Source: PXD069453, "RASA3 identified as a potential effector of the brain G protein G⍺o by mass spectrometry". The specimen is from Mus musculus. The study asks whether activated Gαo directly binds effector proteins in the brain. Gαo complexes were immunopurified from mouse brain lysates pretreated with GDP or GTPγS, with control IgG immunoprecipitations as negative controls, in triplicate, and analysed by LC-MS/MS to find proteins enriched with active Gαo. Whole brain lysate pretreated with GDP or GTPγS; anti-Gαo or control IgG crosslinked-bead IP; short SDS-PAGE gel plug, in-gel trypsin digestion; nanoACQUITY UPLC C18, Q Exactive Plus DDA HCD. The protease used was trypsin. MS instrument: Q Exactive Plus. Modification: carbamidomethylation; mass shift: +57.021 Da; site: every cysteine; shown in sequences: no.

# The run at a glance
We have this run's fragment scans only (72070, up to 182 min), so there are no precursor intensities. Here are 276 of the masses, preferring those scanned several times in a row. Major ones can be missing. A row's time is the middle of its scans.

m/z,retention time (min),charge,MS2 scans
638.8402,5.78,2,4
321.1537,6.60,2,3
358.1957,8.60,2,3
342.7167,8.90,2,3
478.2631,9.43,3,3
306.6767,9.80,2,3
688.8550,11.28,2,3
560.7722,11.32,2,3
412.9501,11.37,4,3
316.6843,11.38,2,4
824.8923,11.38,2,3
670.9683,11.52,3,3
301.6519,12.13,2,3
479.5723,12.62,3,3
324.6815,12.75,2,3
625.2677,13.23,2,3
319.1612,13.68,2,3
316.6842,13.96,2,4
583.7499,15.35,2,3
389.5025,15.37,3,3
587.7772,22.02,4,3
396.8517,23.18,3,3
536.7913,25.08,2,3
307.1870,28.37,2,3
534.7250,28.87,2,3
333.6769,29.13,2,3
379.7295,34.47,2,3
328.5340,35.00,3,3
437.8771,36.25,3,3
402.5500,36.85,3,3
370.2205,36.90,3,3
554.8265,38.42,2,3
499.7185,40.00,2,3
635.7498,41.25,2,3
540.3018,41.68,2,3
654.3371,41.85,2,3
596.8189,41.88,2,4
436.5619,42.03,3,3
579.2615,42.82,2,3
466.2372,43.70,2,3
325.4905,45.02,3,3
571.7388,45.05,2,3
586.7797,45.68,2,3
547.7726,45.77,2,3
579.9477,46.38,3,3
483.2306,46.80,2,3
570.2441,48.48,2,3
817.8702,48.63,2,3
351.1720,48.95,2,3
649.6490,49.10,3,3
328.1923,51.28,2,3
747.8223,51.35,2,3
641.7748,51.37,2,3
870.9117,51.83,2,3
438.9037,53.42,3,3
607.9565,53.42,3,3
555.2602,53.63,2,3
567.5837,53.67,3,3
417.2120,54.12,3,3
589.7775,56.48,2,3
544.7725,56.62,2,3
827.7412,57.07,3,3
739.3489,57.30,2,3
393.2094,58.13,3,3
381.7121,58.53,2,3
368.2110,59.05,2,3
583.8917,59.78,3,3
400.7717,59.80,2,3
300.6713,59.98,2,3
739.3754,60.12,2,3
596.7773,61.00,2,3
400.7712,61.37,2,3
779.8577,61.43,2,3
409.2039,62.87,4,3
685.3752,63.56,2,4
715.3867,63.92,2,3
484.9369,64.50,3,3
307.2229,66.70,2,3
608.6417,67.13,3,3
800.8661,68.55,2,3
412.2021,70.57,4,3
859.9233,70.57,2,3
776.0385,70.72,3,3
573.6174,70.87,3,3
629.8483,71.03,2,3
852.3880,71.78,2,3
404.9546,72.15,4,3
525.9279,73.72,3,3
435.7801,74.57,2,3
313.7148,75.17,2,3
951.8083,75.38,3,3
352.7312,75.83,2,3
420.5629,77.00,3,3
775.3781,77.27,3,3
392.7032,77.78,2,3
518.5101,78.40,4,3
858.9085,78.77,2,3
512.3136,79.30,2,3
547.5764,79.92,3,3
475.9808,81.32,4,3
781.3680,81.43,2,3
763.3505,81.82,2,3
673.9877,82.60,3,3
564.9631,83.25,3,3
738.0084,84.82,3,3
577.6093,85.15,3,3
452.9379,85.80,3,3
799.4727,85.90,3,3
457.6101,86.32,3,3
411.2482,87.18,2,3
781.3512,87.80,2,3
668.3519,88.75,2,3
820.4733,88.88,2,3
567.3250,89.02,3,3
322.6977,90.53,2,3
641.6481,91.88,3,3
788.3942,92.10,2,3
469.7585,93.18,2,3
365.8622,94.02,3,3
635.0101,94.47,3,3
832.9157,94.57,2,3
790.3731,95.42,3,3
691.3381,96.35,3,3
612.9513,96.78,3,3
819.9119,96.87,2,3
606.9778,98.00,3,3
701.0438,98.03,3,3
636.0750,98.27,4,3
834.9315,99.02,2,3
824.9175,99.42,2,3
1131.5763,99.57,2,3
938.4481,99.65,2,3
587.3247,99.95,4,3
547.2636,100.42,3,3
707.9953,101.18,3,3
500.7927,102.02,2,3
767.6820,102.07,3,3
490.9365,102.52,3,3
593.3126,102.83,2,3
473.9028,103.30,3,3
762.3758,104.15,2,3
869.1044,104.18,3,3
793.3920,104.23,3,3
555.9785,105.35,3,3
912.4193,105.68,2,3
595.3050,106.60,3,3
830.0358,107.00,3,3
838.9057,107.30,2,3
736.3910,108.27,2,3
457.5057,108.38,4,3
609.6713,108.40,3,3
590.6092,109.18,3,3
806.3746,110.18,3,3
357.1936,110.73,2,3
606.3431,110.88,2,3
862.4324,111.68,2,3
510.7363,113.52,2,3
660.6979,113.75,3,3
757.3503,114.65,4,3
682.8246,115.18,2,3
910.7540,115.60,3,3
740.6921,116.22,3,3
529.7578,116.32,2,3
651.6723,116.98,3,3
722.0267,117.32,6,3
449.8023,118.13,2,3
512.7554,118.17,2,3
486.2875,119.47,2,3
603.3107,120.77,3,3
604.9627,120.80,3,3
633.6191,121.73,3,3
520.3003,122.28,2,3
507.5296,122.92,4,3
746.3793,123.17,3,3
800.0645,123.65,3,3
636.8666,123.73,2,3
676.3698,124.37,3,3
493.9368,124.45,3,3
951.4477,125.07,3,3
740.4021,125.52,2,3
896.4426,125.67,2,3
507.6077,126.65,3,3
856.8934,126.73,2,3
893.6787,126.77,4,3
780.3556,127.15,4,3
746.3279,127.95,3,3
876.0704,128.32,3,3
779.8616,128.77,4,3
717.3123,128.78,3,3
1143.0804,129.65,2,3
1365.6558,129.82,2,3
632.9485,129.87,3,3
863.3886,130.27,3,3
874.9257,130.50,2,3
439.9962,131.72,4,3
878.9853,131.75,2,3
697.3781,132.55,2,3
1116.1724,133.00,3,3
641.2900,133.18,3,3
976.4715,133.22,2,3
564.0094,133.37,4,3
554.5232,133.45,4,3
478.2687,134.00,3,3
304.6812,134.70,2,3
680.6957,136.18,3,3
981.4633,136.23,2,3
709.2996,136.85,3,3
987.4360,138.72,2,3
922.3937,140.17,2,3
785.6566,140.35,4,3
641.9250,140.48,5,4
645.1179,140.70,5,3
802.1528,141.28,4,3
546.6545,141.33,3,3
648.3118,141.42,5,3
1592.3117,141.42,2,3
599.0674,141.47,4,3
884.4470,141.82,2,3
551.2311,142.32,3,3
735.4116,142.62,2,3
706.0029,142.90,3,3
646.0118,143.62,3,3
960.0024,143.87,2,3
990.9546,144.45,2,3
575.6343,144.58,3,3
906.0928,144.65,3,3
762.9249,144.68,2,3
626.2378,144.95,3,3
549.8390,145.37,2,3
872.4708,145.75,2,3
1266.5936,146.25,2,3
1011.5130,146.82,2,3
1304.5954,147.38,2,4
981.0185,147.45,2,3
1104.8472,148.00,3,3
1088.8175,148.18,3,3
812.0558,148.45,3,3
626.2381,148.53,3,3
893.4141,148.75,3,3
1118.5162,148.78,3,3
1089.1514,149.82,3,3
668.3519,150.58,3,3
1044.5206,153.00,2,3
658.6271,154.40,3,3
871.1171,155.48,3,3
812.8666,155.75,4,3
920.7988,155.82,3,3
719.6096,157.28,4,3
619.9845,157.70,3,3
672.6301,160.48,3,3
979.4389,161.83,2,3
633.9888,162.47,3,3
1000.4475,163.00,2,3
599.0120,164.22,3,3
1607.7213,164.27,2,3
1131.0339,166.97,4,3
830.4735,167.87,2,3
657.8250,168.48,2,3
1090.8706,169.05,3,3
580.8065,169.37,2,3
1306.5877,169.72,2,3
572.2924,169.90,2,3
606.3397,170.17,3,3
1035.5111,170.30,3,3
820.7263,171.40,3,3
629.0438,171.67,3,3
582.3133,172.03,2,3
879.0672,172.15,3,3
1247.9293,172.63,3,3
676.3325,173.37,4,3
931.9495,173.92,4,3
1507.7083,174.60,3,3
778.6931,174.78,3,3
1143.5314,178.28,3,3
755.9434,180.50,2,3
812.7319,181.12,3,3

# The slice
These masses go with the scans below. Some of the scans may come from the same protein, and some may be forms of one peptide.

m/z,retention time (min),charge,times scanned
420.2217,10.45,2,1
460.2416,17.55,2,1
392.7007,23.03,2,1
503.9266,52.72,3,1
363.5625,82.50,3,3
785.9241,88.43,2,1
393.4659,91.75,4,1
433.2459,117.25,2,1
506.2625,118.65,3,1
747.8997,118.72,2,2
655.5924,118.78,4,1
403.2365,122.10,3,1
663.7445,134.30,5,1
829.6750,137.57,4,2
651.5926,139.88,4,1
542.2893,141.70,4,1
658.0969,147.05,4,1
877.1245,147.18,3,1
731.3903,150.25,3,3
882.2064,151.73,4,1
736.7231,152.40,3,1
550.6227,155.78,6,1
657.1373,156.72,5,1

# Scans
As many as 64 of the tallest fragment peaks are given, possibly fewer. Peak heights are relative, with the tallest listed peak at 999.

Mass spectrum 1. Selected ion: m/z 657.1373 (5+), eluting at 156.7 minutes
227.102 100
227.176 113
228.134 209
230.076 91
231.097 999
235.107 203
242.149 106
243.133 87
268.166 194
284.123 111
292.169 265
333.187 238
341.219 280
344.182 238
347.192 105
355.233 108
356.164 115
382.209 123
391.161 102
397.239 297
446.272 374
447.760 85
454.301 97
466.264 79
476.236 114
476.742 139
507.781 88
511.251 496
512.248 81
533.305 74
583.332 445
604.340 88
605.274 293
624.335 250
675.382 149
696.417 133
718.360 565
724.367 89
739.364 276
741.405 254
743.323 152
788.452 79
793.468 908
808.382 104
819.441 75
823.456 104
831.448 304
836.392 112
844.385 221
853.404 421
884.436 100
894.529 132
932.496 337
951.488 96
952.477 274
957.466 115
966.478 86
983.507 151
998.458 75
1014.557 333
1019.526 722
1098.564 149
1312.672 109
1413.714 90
Hits:
1. TEIVQLLLQHMAHPDAATTN(-17.03)GYTPLHISAR, probability 0.35
From: Ankyrin-2 (Ank2, Q8C8R3), if the peptide is right
Interpreted peaks: b2 (231.097), int. PDA (284.123), y5^2 (292.169), y3 (333.187), int. IVQ (341.219), b3 (344.182), int. QLL (355.233), y7^2 (397.239), y4 (446.272), y8^2 (447.760), int. IVQL (454.301), y5 (583.332), y6 (696.417), y7 (793.468), y17^2 (884.436), y12 (1312.672), y13 (1413.714)

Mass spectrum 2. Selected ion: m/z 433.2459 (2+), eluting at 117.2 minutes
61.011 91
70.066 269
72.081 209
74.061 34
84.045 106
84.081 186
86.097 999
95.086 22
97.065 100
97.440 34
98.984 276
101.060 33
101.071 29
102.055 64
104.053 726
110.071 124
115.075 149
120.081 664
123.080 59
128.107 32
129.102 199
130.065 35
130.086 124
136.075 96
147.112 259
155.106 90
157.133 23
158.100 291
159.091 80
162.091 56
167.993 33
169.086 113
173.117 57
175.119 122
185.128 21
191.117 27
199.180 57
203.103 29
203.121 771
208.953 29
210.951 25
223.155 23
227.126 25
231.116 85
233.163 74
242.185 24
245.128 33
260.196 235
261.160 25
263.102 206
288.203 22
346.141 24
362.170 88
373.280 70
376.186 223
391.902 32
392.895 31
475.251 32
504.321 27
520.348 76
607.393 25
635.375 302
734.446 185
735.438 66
Hits:
1. MVN(+0.98)FLLK, probability 0.99
From: Ankyrin-2 (Ank2, Q8C8R3)
Interpreted peaks: immonium V (72.081), immonium K-NH3 (84.081), immonium L/I (86.097), immonium M (104.053), immonium F (120.081), y1-H2O (129.102), y1-NH3 (130.086), y1 (147.112), a2 (203.121), b2 (231.116), int. FL-CO (233.163), y2-H2O (242.185), y2 (260.196), int. FL (261.160), int. N(+0.98)F (263.102), b3 (346.141), int. VN(+0.98)F (362.170), y3 (373.280), int. N(+0.98)FL (376.186), int. VN(+0.98)FL (475.251), y4 (520.348), y5 (635.375), y6 (734.446)

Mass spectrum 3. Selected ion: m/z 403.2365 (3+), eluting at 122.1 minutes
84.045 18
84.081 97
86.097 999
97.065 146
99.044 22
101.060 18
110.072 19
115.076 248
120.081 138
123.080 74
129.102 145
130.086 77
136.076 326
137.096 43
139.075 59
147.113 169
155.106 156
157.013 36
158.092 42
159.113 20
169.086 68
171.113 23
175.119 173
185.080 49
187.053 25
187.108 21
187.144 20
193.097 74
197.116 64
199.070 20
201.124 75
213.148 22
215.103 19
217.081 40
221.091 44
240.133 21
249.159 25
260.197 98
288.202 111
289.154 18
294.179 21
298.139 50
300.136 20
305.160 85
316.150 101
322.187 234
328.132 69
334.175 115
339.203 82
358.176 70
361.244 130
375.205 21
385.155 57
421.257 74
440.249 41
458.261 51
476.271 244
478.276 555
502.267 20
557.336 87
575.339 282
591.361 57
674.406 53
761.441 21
Hits:
1. LGYISVVDTLK, probability 0.99
From: Ankyrin-2 (Ank2, Q8C8R3) (or a close relative)
Interpreted peaks: immonium K-NH3 (84.081), immonium L/I (86.097), y1-H2O (129.102), y1-NH3 (130.086), immonium Y (136.076), y1 (147.113), int. SV-CO (159.113), b2 (171.113), int. SV (187.108), int. GY-CO (193.097), int. DT-H2O (199.070), int. IS (201.124), int. VD (215.103), int. DT (217.081), int. GY (221.091), y2 (260.197), int. VDT-H2O (298.139), int. VDT (316.150), b3 (334.175), y3 (361.244), y4-H2O (458.261), y4 (476.271), y5-H2O (557.336), y5 (575.339), y6 (674.406), y7 (761.441)

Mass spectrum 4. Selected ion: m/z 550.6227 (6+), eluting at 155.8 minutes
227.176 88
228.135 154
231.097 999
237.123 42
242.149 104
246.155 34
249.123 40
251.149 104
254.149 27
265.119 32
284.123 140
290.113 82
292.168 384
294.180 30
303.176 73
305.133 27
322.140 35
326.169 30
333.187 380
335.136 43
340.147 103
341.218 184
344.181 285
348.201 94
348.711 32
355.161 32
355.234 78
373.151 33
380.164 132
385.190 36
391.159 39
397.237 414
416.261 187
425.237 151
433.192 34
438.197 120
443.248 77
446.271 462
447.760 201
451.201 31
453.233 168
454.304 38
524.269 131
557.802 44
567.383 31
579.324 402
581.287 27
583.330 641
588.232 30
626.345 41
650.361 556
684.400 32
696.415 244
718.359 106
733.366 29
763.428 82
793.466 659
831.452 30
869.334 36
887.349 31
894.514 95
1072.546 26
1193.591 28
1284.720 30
Hits:
1. TEIVQLLLQHMAHPDAATTNGYTPLHISAR, probability 0.90
From: Ankyrin-2 (Ank2, Q8C8R3)
Interpreted peaks: int. LL (227.176), int. VQ (228.135), b2 (231.097), int. YT-CO (237.123), int. QL (242.149), y2 (246.155), int. LH (251.149), int. YT (265.119), int. PDA (284.123), y5^2 (292.168), int. GYT (322.140), b3-H2O (326.169), y3 (333.187), int. NGY (335.136), int. IVQ (341.218), b3 (344.181), int. PLH (348.201), y6^2 (348.711), int. PDAA (355.161), int. QLL (355.234), y7^2 (397.237), b4-H2O (425.237), b4 (443.248), y4 (446.271), y8^2 (447.760), int. IVQL (454.304), y10^2 (557.802), y5 (583.330), y6 (696.415), y7 (793.466), y8 (894.514)

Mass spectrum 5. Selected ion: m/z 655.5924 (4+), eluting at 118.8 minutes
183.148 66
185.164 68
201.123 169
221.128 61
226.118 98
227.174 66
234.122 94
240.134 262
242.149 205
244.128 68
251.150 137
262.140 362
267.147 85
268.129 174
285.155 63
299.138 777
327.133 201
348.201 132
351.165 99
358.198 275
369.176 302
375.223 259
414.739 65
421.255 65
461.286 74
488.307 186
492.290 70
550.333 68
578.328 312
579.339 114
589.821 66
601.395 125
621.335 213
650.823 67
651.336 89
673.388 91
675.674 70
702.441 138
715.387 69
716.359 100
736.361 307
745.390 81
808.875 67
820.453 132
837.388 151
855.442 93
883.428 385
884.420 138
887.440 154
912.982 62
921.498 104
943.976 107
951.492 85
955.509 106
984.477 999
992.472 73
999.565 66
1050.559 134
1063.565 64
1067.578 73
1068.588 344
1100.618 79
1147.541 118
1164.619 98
Hits:
1. QGVTPLHLASQEGHTDM(+15.99)VTLLLDK, probability 0.99
From: Ankyrin-2 (Ank2, Q8C8R3)
Interpreted peaks: y2-H2O (244.128), y2 (262.140), b3-H2O (267.147), b3-NH3 (268.129), b3 (285.155), int. PLH (348.201), y3-NH3 (358.198), b4-NH3 (369.176), y3 (375.223), b8-H2O^2 (414.739), int. PLHL (461.286), y4 (488.307), b6-H2O (578.328), y5 (601.395), b13-H2O^2 (650.823), y11^2 (651.336), y6 (702.441), b7-H2O (715.387), b7-NH3 (716.359), y20^3 (745.390), y16-CH4SO^2 (855.442), y16^2 (887.440), y17^2 (943.976), y9-CH4SO (999.565), y9 (1063.565), y10-CH4SO (1100.618), y10 (1164.619)

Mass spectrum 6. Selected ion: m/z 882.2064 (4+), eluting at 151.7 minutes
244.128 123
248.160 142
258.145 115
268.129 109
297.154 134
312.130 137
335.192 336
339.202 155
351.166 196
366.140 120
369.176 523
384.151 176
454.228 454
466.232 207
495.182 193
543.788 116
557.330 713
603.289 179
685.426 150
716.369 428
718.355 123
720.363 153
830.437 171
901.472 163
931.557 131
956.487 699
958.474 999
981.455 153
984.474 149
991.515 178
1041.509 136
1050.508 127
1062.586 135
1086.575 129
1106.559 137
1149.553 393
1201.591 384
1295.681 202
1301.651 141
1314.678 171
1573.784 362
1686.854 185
Hits:
1. (-17.03)-QGVTPLHLASQEGHTDMVTLLLDKGANIHMSTK, probability 0.90
From: Ankyrin-2 (Ank2, Q8C8R3)
Interpreted peaks: int. DK (244.128), y2 (248.160), int. GVT (258.145), b3 (268.129), y3 (335.192), b4-H2O (351.166), b4 (369.176), b5 (466.232), y10^2 (543.788), y5 (603.289), b7 (716.369), y9 (958.474), b19-H2O^2 (984.474), b20-NH3^2 (1041.509), y10 (1086.575), b21^2 (1106.559), y11 (1201.591), b13 (1301.651), y12 (1314.678)

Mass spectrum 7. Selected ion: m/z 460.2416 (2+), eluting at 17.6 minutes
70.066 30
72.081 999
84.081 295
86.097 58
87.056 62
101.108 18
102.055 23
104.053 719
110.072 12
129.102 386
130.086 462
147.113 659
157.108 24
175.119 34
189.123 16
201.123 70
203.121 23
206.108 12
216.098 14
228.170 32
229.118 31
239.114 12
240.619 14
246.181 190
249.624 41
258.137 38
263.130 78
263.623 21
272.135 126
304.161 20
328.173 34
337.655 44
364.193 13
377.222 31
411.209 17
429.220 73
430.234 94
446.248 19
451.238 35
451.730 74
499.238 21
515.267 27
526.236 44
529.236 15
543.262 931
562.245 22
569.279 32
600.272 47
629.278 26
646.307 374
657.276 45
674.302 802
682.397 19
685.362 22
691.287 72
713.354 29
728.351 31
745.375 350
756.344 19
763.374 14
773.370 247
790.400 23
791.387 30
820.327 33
Hits:
1. RGNTNMVK, probability 0.99
From: Ankyrin-2 (Ank2, Q8C8R3)
Interpreted peaks: immonium V (72.081), immonium K-NH3 (84.081), immonium N (87.056), immonium K (101.108), immonium M (104.053), y1-H2O (129.102), y1-NH3 (130.086), y1 (147.113), b4-H2O^2 (206.108), int. NT (216.098), y2-H2O (228.170), y2 (246.181), b5-H2O^2 (263.130), b5-NH3^2 (263.623), b5^2 (272.135), b3 (328.173), b6^2 (337.655), y3 (377.222), b4-H2O (411.209), b4 (429.220), precursor-H2O^2 (451.238), precursor-NH3^2 (451.730), a5 (515.267), b5-NH3 (526.236), b5 (543.262), a6 (646.307), b6-NH3 (657.276), b6 (674.302), a7 (745.375), b7-NH3 (756.344), y7 (763.374), b7 (773.370)

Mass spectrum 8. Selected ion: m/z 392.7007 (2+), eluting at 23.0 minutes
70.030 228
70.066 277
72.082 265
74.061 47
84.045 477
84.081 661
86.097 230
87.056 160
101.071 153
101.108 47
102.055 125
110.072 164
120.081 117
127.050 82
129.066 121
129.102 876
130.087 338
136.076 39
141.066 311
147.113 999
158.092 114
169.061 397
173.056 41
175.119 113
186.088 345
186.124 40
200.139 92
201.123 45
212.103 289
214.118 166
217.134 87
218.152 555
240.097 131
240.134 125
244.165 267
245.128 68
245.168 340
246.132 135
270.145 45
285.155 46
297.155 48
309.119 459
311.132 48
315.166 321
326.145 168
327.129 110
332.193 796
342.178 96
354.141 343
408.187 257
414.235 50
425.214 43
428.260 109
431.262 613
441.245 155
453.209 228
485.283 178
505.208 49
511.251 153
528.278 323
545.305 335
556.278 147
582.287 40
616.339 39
Hits:
1. (-17.03)-QGANVNAK, probability 0.99
From: Ankyrin-2 (Ank2, Q8C8R3)
Interpreted peaks: immonium V (72.082), a1 (84.045), immonium K-NH3 (84.081), immonium N (87.056), immonium Q (101.071), immonium K (101.108), int. GA (129.066), y1-H2O (129.102), y1-NH3 (130.087), a2 (141.066), y1 (147.113), int. AN-CO (158.092), b2 (169.061), int. AN (186.088), int. NV-CO (186.124), y2-H2O (200.139), y2-NH3 (201.123), a3 (212.103), int. NV (214.118), y2 (218.152), b3 (240.097), int. ANV (285.155), y3-NH3 (315.166), a4 (326.145), y3 (332.193), int. GANV (342.178), b4 (354.141), y4-NH3 (414.235), a5 (425.214), y4 (431.262), b5 (453.209), y5-NH3 (528.278), y5 (545.305), y6 (616.339)

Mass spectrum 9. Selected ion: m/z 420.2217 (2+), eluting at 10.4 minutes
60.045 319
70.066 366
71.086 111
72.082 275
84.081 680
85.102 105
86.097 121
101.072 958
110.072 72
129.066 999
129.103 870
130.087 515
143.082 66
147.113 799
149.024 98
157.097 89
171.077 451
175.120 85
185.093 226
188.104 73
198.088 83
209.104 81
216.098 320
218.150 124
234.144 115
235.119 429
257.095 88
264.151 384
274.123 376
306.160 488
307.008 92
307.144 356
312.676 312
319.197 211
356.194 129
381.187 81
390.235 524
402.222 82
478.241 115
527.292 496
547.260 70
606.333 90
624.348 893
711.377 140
Hits:
1. GASPHATAK, probability 0.99
From: Ankyrin-2 (Ank2, Q8C8R3)
Interpreted peaks: immonium S (60.045), immonium P (70.066), immonium K-NH3 (84.081), a2 (101.072), immonium H (110.072), b2 (129.066), y1-H2O (129.103), y1-NH3 (130.087), y1 (147.113), int. SP-CO (157.097), int. SP (185.093), a3 (188.104), b3-H2O (198.088), int. HA (209.104), b3 (216.098), y2 (218.150), int. PH (235.119), y5^2 (264.151), y6^2 (312.676), y3 (319.197), y7^2 (356.194), int. HATA (381.187), y4 (390.235), int. PHATA (478.241), y5 (527.292), y6-H2O (606.333), y6 (624.348), y7 (711.377)

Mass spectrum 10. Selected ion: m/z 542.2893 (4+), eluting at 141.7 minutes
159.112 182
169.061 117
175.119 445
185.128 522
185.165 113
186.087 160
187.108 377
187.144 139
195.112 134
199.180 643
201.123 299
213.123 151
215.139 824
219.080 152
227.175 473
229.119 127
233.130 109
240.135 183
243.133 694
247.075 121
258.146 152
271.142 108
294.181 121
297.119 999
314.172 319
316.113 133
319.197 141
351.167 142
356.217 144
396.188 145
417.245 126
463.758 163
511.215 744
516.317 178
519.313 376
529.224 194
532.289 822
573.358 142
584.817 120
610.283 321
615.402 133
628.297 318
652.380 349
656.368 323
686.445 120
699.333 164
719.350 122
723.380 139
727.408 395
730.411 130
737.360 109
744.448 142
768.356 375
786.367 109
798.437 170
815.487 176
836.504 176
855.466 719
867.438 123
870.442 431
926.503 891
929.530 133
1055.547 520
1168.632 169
Hits:
1. EGQVDVASVLLEAGAAHSLATK, probability 0.99
From: Ankyrin-2 (Ank2, Q8C8R3)
Interpreted peaks: int. SV-CO (159.112), b2-H2O (169.061), int. LA (185.128), int. GQ (186.087), int. SV (187.108), int. LL-CO (199.180), int. SL (201.123), int. LE-CO (215.139), int. LL (227.175), int. VAS-H2O (240.135), int. LE (243.133), int. VAS (258.146), int. AGAA (271.142), b3-H2O (297.119), int. VDV (314.172), y3 (319.197), int. LLE (356.217), b4-H2O (396.188), y10^2 (463.758), b5-H2O (511.215), y5 (519.313), b5 (529.224), y12^2 (584.817), b6-H2O (610.283), b6 (628.297), y6 (656.368), b7 (699.333), y7 (727.408), b8-H2O (768.356), b8 (786.367), y8 (798.437), y9 (855.466), y10 (926.503), y11 (1055.547), y12 (1168.632)

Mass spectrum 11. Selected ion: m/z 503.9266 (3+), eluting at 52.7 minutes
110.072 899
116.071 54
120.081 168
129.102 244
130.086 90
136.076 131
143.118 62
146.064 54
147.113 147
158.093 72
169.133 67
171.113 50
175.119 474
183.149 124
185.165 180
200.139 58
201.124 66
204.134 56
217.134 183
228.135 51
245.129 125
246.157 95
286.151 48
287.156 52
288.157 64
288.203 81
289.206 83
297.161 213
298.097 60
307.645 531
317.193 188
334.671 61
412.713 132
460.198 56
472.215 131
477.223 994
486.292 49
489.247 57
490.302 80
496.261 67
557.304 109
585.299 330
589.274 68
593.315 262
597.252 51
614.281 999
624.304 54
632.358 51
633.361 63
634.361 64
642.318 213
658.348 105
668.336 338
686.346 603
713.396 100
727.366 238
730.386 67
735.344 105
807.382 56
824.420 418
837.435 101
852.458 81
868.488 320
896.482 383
Hits:
1. (+42.01)-TRDGLTPLHCAAR, probability 0.80
From: Ankyrin-2 (Ank2, Q8C8R3), if the peptide is right
Interpreted peaks: immonium H (110.072), a1 (116.071), int. GL-CO (143.118), y1-NH3 (158.093), int. GL (171.113), y1 (175.119), y2 (246.157), int. HC (298.097), y5^2 (307.645), y3 (317.193), b6-H2O^2 (334.671), y7^2 (412.713), y4-NH3 (460.198), b4 (472.215), y4 (477.223), a5 (557.304), b5 (585.299), y5-NH3 (597.252), y5 (614.281), a6 (658.348), b6 (686.346), y6 (727.366), y7 (824.420), a8 (868.488), b8 (896.482)

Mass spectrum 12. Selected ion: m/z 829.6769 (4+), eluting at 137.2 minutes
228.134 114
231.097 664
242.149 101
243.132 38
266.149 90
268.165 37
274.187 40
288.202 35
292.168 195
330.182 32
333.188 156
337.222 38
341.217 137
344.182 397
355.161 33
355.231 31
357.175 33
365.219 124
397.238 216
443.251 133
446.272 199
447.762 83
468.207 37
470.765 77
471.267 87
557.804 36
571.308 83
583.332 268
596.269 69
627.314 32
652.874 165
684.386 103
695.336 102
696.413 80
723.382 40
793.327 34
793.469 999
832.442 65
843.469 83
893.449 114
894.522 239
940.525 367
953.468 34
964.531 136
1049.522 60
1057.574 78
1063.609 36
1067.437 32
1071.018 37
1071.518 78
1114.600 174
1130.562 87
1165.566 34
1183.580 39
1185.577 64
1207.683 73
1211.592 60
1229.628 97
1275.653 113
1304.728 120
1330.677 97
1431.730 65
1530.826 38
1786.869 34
Compared with scan 4, this peptide measures about 16.99 Da heavier. Recurring here: that scan's y5, y5^2, y6, y7, y7^2, y8, y8^2 and y10^2.
Hits:
1. TEIVQLLLQHM(+15.99)AHPDAATTN(+0.98)GYTPLHISAR, probability 0.95
From: Ankyrin-2 (Ank2, Q8C8R3)
Interpreted peaks: int. VQ (228.134), b2 (231.097), int. QL (242.149), int. EI (243.132), y5^2 (292.168), y3 (333.188), int. IVQ (341.217), b3 (344.182), int. PDAA (355.161), int. QLL (355.231), y7^2 (397.238), b4 (443.251), y4 (446.272), y8^2 (447.762), y10^2 (557.804), b5 (571.308), y5 (583.332), b6 (684.386), y6 (696.413), y7 (793.469), y17^2 (893.449), y8 (894.522), y18-NH3^2 (953.468), y9 (1057.574), y20^2 (1071.018), y20^2 13C (1071.518), y10 (1114.600), b22^2 (1211.592), y11 (1229.628), y12 (1330.677), y13 (1431.730), b13 (1530.826)

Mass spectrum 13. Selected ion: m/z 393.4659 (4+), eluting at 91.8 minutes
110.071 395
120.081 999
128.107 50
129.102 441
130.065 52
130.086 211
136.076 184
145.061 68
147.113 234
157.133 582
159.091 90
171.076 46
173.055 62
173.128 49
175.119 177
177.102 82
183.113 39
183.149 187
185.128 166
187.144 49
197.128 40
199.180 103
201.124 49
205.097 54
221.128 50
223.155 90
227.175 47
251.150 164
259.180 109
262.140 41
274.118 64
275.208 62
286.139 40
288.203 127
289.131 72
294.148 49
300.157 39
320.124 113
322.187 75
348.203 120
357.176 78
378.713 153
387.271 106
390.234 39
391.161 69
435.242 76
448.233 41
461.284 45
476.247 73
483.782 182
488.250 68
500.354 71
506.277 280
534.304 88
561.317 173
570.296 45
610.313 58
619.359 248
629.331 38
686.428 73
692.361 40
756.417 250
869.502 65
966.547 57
Hits:
1. ALN(+0.98)GFTPLHIACKK, probability 0.98
From: Ankyrin-2 (Ank2, Q8C8R3) (or a close relative)
Interpreted peaks: immonium H (110.071), immonium F (120.081), y1-H2O (129.102), y1-NH3 (130.086), int. N(+0.98)G-CO (145.061), y1 (147.113), a2 (157.133), int. N(+0.98)G (173.055), int. GF-CO (177.102), b2 (185.128), int. GF (205.097), int. LH-CO (223.155), int. LH (251.150), y2 (275.208), int. LN(+0.98)G (286.139), int. CK (289.131), b3 (300.157), int. N(+0.98)GF (320.124), int. HIA (322.187), int. PLH (348.203), b4 (357.176), y6^2 (378.713), y3 (435.242), int. PLHI (461.284), y8^2 (483.782), y4 (506.277), y9^2 (534.304), y5 (619.359), y6 (756.417), y7 (869.502), y8 (966.547)

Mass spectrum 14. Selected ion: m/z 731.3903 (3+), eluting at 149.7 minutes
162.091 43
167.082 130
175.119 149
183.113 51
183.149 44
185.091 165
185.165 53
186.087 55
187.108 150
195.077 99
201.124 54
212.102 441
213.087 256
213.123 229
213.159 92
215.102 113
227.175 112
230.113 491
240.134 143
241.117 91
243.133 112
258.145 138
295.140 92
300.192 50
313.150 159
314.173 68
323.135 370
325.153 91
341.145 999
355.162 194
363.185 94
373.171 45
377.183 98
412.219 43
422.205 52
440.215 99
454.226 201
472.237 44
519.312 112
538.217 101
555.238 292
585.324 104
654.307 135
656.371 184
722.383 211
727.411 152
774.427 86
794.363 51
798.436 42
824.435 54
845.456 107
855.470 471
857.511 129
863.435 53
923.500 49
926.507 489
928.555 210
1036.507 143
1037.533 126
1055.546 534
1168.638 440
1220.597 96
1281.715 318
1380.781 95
Compared with scan 10, the neutral mass is about 26.02 Da heavier. The peaks in common include scan 10's y5, y6, y7, y8, y9, y10, y11 and y12. Shifted by that mass: scan 10's b5 to 555.238, b6 to 654.307.
Hits:
1. (+26.02)-EGQVDVASVLLEAGAAHSLATK, probability 0.85
From: Ankyrin-2 (Ank2, Q8C8R3)
Interpreted peaks: int. SL-H2O (183.113), a2 (185.091), int. VL-CO (185.165), int. GQ (186.087), int. SV (187.108), b2-H2O (195.077), int. SL (201.124), b2 (213.087), int. VL (213.159), int. VD (215.102), int. LL (227.175), int. VAS-H2O (240.134), int. LE (243.133), int. VAS (258.145), int. SVL (300.192), a3 (313.150), int. VDV (314.173), b3-H2O (323.135), b3 (341.145), int. DVAS (373.171), a4 (412.219), b4-H2O (422.205), b4 (440.215), y5 (519.312), b5-NH3 (538.217), b5 (555.238), b6 (654.307), y6 (656.371), y7 (727.411), b8-H2O (794.363), y8 (798.436), y9 (855.470), y10 (926.507), y11-H2O (1037.533), y11 (1055.546), y12 (1168.638), y13 (1281.715), y14 (1380.781)

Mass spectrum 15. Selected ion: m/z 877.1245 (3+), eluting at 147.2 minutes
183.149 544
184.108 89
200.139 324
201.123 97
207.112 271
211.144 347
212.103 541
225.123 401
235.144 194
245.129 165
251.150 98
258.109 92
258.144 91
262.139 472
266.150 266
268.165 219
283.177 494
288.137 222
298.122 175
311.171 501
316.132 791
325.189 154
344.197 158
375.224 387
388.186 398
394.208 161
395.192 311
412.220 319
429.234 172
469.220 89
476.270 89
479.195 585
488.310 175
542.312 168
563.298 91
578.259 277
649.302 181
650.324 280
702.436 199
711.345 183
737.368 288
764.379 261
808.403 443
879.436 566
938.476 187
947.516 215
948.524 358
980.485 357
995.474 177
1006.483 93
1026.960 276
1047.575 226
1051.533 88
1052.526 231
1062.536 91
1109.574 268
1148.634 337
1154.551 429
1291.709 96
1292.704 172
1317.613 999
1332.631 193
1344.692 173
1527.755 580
Hits:
1. (+26.02)-QGVTPLHLASQEGHTDMVTLLLDK, probability 0.40
From: Ankyrin-2 (Ank2, Q8C8R3), if the peptide is right
Interpreted peaks: a2 (184.108), b2 (212.103), int. GVT (258.144), y2 (262.139), a3 (283.177), b3 (311.171), y3 (375.224), b4-H2O (394.208), b4-NH3 (395.192), b4 (412.220), y4 (488.310), y6 (702.436), y16^2 (879.436), b19-NH3^2 (1006.483), y9 (1047.575), y19-NH3^2 (1052.526), b20-H2O^2 (1062.536), y20^2 (1109.574), y10 (1148.634), b13 (1344.692)

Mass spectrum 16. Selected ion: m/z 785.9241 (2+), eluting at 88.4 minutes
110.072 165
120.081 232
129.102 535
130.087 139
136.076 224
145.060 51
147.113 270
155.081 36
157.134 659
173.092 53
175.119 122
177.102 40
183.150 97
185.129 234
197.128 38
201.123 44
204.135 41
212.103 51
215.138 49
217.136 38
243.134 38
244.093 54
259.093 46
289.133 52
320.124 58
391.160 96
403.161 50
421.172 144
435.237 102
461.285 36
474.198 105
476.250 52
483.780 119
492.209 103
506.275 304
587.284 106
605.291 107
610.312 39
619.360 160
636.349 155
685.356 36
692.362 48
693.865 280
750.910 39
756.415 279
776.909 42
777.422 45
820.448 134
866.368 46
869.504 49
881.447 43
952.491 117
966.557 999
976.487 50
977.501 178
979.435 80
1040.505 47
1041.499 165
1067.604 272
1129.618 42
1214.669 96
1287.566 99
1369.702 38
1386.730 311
The same neutral mass as scan 13, in a different charge state, but 3 min earlier. Recurring here: that scan's y1, y3, y4, y5, y6, y7, y8 and y8^2.
Hits:
1. ALN(+0.98)GFTPLHIACKK, probability 0.99
From: Ankyrin-2 (Ank2, Q8C8R3) (or a close relative)
Interpreted peaks: immonium H (110.072), immonium F (120.081), y1-H2O (129.102), y1-NH3 (130.087), y1 (147.113), a2 (157.134), b2 (185.129), int. CK (289.133), int. N(+0.98)GF (320.124), int. N(+0.98)GFT (421.172), y3 (435.237), int. PLHI (461.285), y8^2 (483.780), y4 (506.275), b6-H2O (587.284), b6 (605.291), y5 (619.360), y11^2 (636.349), y12-NH3^2 (685.356), y12^2 (693.865), y6 (756.415), y7 (869.504), b9 (952.491), y8 (966.557), y9 (1067.604), y10 (1214.669), y12-NH3 (1369.702), y12 (1386.730)

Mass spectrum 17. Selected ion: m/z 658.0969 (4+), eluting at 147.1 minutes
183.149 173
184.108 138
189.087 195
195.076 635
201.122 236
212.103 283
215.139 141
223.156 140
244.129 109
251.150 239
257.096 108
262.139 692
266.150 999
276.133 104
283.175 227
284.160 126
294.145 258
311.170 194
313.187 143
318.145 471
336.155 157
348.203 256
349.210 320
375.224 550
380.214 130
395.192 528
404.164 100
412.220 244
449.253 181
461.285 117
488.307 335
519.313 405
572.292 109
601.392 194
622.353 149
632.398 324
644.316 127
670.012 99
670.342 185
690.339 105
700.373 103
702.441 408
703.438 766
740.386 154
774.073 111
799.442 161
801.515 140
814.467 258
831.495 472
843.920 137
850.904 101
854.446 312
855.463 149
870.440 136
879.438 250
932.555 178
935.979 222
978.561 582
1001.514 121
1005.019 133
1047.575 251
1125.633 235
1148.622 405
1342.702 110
Against scan 5, this peptide measures about 10.02 Da heavier. Recurring here: that scan's y2, y3, y4, y5 and y6.
Hits:
1. (+26.02)-QGVTPLHLASQEGHTDMVTLLLDK, probability 0.80
From: Ankyrin-2 (Ank2, Q8C8R3), if the peptide is right
Interpreted peaks: a2 (184.108), b2-NH3 (195.076), int. VT (201.122), b2 (212.103), int. TL (215.139), int. LH-CO (223.156), y2-H2O (244.129), int. LH (251.150), y2 (262.139), a3 (283.175), b3-NH3 (294.145), b3 (311.170), int. PLH (348.203), y3 (375.224), b7^2 (380.214), b4-NH3 (395.192), b4 (412.220), int. TPLH (449.253), int. PLHL (461.285), y4 (488.307), y5 (601.392), b6 (622.353), y18^3 (670.012), y18^3 13C (670.342), y6 (702.441), y7 (801.515), y15^2 (843.920), b8-NH3 (855.463), y16-H2O^2 (870.440), y16^2 (879.438), y8 (932.555), y17^2 (935.979), y9 (1047.575), y10 (1148.622), y12 (1342.702)

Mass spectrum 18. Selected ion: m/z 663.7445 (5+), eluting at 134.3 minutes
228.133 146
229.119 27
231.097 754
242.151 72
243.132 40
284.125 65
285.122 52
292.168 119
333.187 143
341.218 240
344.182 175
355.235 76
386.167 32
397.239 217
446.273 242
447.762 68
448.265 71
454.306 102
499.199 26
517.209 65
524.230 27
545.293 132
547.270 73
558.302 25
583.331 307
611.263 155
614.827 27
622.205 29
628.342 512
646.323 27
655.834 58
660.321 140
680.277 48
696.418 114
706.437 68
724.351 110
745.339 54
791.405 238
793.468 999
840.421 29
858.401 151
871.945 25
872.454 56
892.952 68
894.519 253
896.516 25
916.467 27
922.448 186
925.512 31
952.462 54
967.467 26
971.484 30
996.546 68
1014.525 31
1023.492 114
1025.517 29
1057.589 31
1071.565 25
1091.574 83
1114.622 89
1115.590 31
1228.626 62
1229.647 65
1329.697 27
Relative to scan 12, this peptide measures about 0.99 Da lighter. Shared peaks include scan 12's y5, y5^2, y6, y7, y7^2, y8, y8^2 and y9. Shifted by that mass, divided by the ion's charge: scan 12's y12 to 1329.697, y17^2 to 892.952.
Hits:
1. TEIVQLLLQHM(+15.99)AHPDAATTNGYTPLHISAR, probability 0.90
From: Ankyrin-2 (Ank2, Q8C8R3)
Interpreted peaks: int. VQ (228.133), b2 (231.097), int. QL (242.151), int. EI (243.132), int. PDA (284.125), y5^2 (292.168), y3 (333.187), int. IVQ (341.218), b3 (344.182), int. QLL (355.235), y7^2 (397.239), y4 (446.273), y8^2 (447.762), y8^2 13C (448.265), int. IVQL (454.306), y5 (583.331), y11^2 (614.827), y6 (696.418), y7 (793.468), b15^2 (871.945), y17^2 (892.952), y8 (894.519), y18-H2O^2 (952.462), y9 (1057.589), y12 (1329.697)

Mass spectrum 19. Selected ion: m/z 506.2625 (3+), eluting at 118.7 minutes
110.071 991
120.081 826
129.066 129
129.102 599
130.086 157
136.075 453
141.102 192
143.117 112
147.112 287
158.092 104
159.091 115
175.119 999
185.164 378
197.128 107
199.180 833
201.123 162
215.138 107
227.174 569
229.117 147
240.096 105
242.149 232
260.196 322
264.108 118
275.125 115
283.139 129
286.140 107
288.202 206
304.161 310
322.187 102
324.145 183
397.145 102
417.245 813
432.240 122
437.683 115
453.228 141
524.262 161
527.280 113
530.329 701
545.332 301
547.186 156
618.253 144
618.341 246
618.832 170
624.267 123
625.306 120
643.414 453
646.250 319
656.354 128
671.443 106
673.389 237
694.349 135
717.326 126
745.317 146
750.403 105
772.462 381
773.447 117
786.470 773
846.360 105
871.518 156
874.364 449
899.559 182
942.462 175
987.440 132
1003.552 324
Hits:
1. SGHDQVVELLLER, carrying a sodium ion in place of a proton (+21.982 Da) at an undetermined site, probability 0.90
From: Ankyrin-2 (Ank2, Q8C8R3)
Interpreted peaks: immonium H (110.071), y1-NH3 (158.092), y1 (175.119), b3-H2O (264.108), y2 (304.161), y3 (417.245), b8^2 (437.683), y4 (530.329), b5 (547.186), y10^2 (618.341), y5 (643.414), b6 (646.250), a7 (717.326), b7 (745.317), y6 (772.462), y7 (871.518), b8 (874.364), b9 (987.440)

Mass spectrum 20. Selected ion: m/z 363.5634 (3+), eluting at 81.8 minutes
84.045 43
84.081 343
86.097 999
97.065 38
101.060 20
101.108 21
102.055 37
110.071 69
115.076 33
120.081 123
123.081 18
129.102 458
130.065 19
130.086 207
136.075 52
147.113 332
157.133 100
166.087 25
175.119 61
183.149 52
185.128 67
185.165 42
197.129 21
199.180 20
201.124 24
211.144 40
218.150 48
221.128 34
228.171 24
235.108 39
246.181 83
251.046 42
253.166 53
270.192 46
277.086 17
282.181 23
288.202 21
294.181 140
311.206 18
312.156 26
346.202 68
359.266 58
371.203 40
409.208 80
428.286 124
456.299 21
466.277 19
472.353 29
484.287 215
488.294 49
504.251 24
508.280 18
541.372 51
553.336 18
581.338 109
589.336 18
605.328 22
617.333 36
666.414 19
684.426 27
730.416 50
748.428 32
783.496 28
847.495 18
Hits:
1. IKVM(+15.99)ELLVK, probability 0.99
From: Ankyrin-2 (Ank2, Q8C8R3)
Interpreted peaks: immonium E-H2O (84.045), immonium K-NH3 (84.081), immonium L/I (86.097), immonium K (101.108), immonium E (102.055), y1-H2O (129.102), y1-NH3 (130.086), y1 (147.113), y2-H2O (228.171), y2 (246.181), y3 (359.266), y4 (472.353), b4 (488.294), int. KVM(+15.99)E (504.251), b5-CH4SO (553.336), a5 (589.336), b5 (617.333), b6-CH4SO (666.414), y6-CH4SO (684.426), b6 (730.416), y6 (748.428), y7-CH4SO (783.496), y7 (847.495)

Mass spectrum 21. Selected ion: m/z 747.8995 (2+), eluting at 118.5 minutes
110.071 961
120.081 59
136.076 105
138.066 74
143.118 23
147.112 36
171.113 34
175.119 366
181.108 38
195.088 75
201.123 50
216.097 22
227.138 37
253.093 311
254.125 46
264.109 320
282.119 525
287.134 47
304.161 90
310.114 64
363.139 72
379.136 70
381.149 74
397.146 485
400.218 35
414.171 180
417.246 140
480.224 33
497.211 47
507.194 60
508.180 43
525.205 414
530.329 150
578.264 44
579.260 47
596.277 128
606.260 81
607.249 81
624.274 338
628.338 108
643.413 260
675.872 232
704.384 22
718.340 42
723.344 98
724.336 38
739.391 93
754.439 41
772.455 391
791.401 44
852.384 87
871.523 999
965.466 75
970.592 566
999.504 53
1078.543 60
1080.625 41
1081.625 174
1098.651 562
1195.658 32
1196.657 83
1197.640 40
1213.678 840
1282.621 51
Relative to scan 19, the neutral mass is about 21.98 Da lighter. Recurring here: that scan's y1, y2, y3, y4, y5, y6 and y7. Moved by the same mass: that scan's b5 to 525.205, b6 to 624.274, b7 to 723.344, b8 to 852.384, b9 to 965.466.
Hits:
1. SGHDQVVELLLER, probability 0.99
From: Ankyrin-2 (Ank2, Q8C8R3)
Interpreted peaks: immonium H (110.071), y1 (175.119), int. GH (195.088), int. HD (253.093), a3 (254.125), b3-H2O (264.109), b3 (282.119), y2-NH3 (287.134), y2 (304.161), int. GHD (310.114), b4-H2O (379.136), int. HDQ (381.149), b4 (397.146), y3-NH3 (400.218), y3 (417.246), a5 (497.211), b5-H2O (507.194), b5-NH3 (508.180), b5 (525.205), y4 (530.329), a6 (596.277), b6-H2O (606.260), b6-NH3 (607.249), b6 (624.274), y5 (643.413), y11^2 (675.872), y12^2 (704.384), b7 (723.344), precursor-NH3^2 (739.391), y6-H2O (754.439), y6 (772.455), b8 (852.384), y7 (871.523), b9 (965.466), y8 (970.592), b10 (1078.543), y9-NH3 (1081.625), y9 (1098.651), y10-H2O (1195.658), y10-NH3 (1196.657), y10 (1213.678)

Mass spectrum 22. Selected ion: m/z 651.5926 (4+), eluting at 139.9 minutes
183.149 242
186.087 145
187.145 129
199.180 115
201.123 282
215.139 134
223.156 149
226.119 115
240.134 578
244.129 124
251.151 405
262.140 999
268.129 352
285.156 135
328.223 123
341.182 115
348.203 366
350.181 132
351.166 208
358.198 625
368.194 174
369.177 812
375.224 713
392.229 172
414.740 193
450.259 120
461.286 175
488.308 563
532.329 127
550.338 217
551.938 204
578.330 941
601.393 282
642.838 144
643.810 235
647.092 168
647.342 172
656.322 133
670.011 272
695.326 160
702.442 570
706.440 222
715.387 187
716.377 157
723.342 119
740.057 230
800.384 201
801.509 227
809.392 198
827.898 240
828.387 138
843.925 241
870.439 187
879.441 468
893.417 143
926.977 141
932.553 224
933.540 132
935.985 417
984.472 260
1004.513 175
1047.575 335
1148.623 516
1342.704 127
Relative to scan 5, this peptide measures about 16.00 Da lighter. The peaks in common include scan 5's b3, y2, y3, y4, y5 and y6. Shifted by that mass, divided by the ion's charge: scan 5's y9 to 1047.575, y10 to 1148.623, y16^2 to 879.441, y17^2 to 935.985, y20^3 to 740.057.
Hits:
1. QGVTPLHLASQEGHTDMVTLLLDK, probability 0.99
From: Ankyrin-2 (Ank2, Q8C8R3)
Interpreted peaks: b2 (186.087), int. TL-CO (187.145), int. VT (201.123), int. TL (215.139), int. LH-CO (223.156), y2-H2O (244.129), int. LH (251.151), y2 (262.140), b3-NH3 (268.129), b3 (285.156), int. TLL (328.223), int. PLH (348.203), y3-NH3 (358.198), b4-H2O (368.194), b4-NH3 (369.177), y3 (375.224), b8-H2O^2 (414.740), b9-H2O^2 (450.259), int. PLHL (461.286), y4 (488.308), int. PLHLA (532.329), b6-H2O (578.330), y5 (601.393), precursor-H2O^4 (647.092), precursor-NH3^4 (647.342), y18^3 (670.011), y6 (702.442), b7-H2O (715.387), b7-NH3 (716.377), y20^3 (740.057), y7 (801.509), b16-NH3^2 (827.898), y15^2 (843.925), y16-H2O^2 (870.439), y16^2 (879.441), b17-NH3^2 (893.417), y17-H2O^2 (926.977), y8 (932.553), y17^2 (935.985), y18^2 (1004.513), y9 (1047.575), y10 (1148.623), y12 (1342.704)

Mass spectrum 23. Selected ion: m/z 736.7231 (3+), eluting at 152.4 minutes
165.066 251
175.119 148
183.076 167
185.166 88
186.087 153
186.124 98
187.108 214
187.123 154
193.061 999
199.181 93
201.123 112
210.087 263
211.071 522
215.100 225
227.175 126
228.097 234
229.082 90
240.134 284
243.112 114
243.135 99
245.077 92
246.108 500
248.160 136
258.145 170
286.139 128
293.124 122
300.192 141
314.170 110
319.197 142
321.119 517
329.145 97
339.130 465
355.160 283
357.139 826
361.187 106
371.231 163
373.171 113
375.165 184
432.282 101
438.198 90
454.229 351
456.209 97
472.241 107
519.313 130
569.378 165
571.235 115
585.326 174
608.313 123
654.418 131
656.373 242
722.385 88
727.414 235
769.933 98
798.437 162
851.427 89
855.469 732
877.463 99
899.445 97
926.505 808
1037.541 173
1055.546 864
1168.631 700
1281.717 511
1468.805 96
Compared with scan 10, this peptide measures about 42.02 Da heavier. Recurring here: that scan's y3, y5, y6, y7, y9, y10, y11 and y12. Moved by the same mass: that scan's b5 to 571.235.
Hits:
1. (+42.01)-EGQVDVASVLLEAGAAHSLATK, probability 0.85
From: Ankyrin-2 (Ank2, Q8C8R3)
Interpreted peaks: int. GQ (186.087), int. SV (187.108), int. LL-CO (199.181), int. SL (201.123), b2-H2O (211.071), int. VD (215.100), int. LL (227.175), b2 (229.082), int. VAS-H2O (240.134), int. LE (243.135), y2 (248.160), int. VAS (258.145), int. DVA (286.139), int. SVL (300.192), int. VDV (314.170), y3 (319.197), a3 (329.145), b3-H2O (339.130), b3 (357.139), int. ASVL (371.231), int. DVAS (373.171), y4 (432.282), b4-H2O (438.198), b4 (456.209), y5 (519.313), b5 (571.235), y6 (656.373), y7 (727.414), y16^2 (769.933), y9 (855.469), y10 (926.505), y11-H2O (1037.541), y11 (1055.546), y12 (1168.631), y13 (1281.717)

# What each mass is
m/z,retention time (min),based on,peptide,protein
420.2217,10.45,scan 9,GASPHATAK,Ank2
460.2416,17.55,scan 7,RGNTNMVK,Ank2
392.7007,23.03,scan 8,(-17.03)-QGANVNAK,Ank2
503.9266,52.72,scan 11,(+42.01)-TRDGLTPLHCAAR (uncertain),"Ank2, if the peptide is right"
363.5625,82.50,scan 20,IKVM(+15.99)ELLVK,Ank2
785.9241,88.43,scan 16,ALN(+0.98)GFTPLHIACKK,Ank2 (or a close relative)
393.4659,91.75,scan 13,ALN(+0.98)GFTPLHIACKK,Ank2 (or a close relative)
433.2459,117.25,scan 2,MVN(+0.98)FLLK,Ank2
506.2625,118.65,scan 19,"SGHDQVVELLLER and a sodium ion in place of a proton (+21.982 Da), position not fixed by the fragments",Ank2
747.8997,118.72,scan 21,SGHDQVVELLLER,Ank2
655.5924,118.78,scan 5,QGVTPLHLASQEGHTDM(+15.99)VTLLLDK,Ank2
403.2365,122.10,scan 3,LGYISVVDTLK,Ank2 (or a close relative)
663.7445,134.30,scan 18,TEIVQLLLQHM(+15.99)AHPDAATTNGYTPLHISAR,Ank2
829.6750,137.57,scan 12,TEIVQLLLQHM(+15.99)AHPDAATTN(+0.98)GYTPLHISAR,Ank2
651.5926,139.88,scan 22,QGVTPLHLASQEGHTDMVTLLLDK,Ank2
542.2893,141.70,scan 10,EGQVDVASVLLEAGAAHSLATK,Ank2
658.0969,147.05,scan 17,(+26.02)-QGVTPLHLASQEGHTDMVTLLLDK (uncertain),"Ank2, if the peptide is right"
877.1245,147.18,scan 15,(+26.02)-QGVTPLHLASQEGHTDMVTLLLDK (only a guess),"Ank2, if the peptide is right"
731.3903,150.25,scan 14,(+26.02)-EGQVDVASVLLEAGAAHSLATK,Ank2
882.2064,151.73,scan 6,(-17.03)-QGVTPLHLASQEGHTDMVTLLLDKGANIHMSTK,Ank2
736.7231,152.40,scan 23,(+42.01)-EGQVDVASVLLEAGAAHSLATK,Ank2
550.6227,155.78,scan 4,TEIVQLLLQHMAHPDAATTNGYTPLHISAR,Ank2
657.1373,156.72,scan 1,TEIVQLLLQHMAHPDAATTN(-17.03)GYTPLHISAR (only a guess),"Ank2, if the peptide is right"

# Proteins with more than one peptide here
- Scans 2, 3, 4, 5, 6, 7, 8, 9, 10, 12, 13, 14, 16, 18, 19, 20, 21, 22 and 23: 12 peptides of Ankyrin-2 (Ank2, Q8C8R3). These scans cover residues 276-283, 309-321, 395-408, 411-419, 510-561, 619-627, 661-693, 743-757 and 804-814 of its 3898 residues. 2 of the peptides could also come from a close relative. Scans 1, 11, 15 and 17 may belong here too.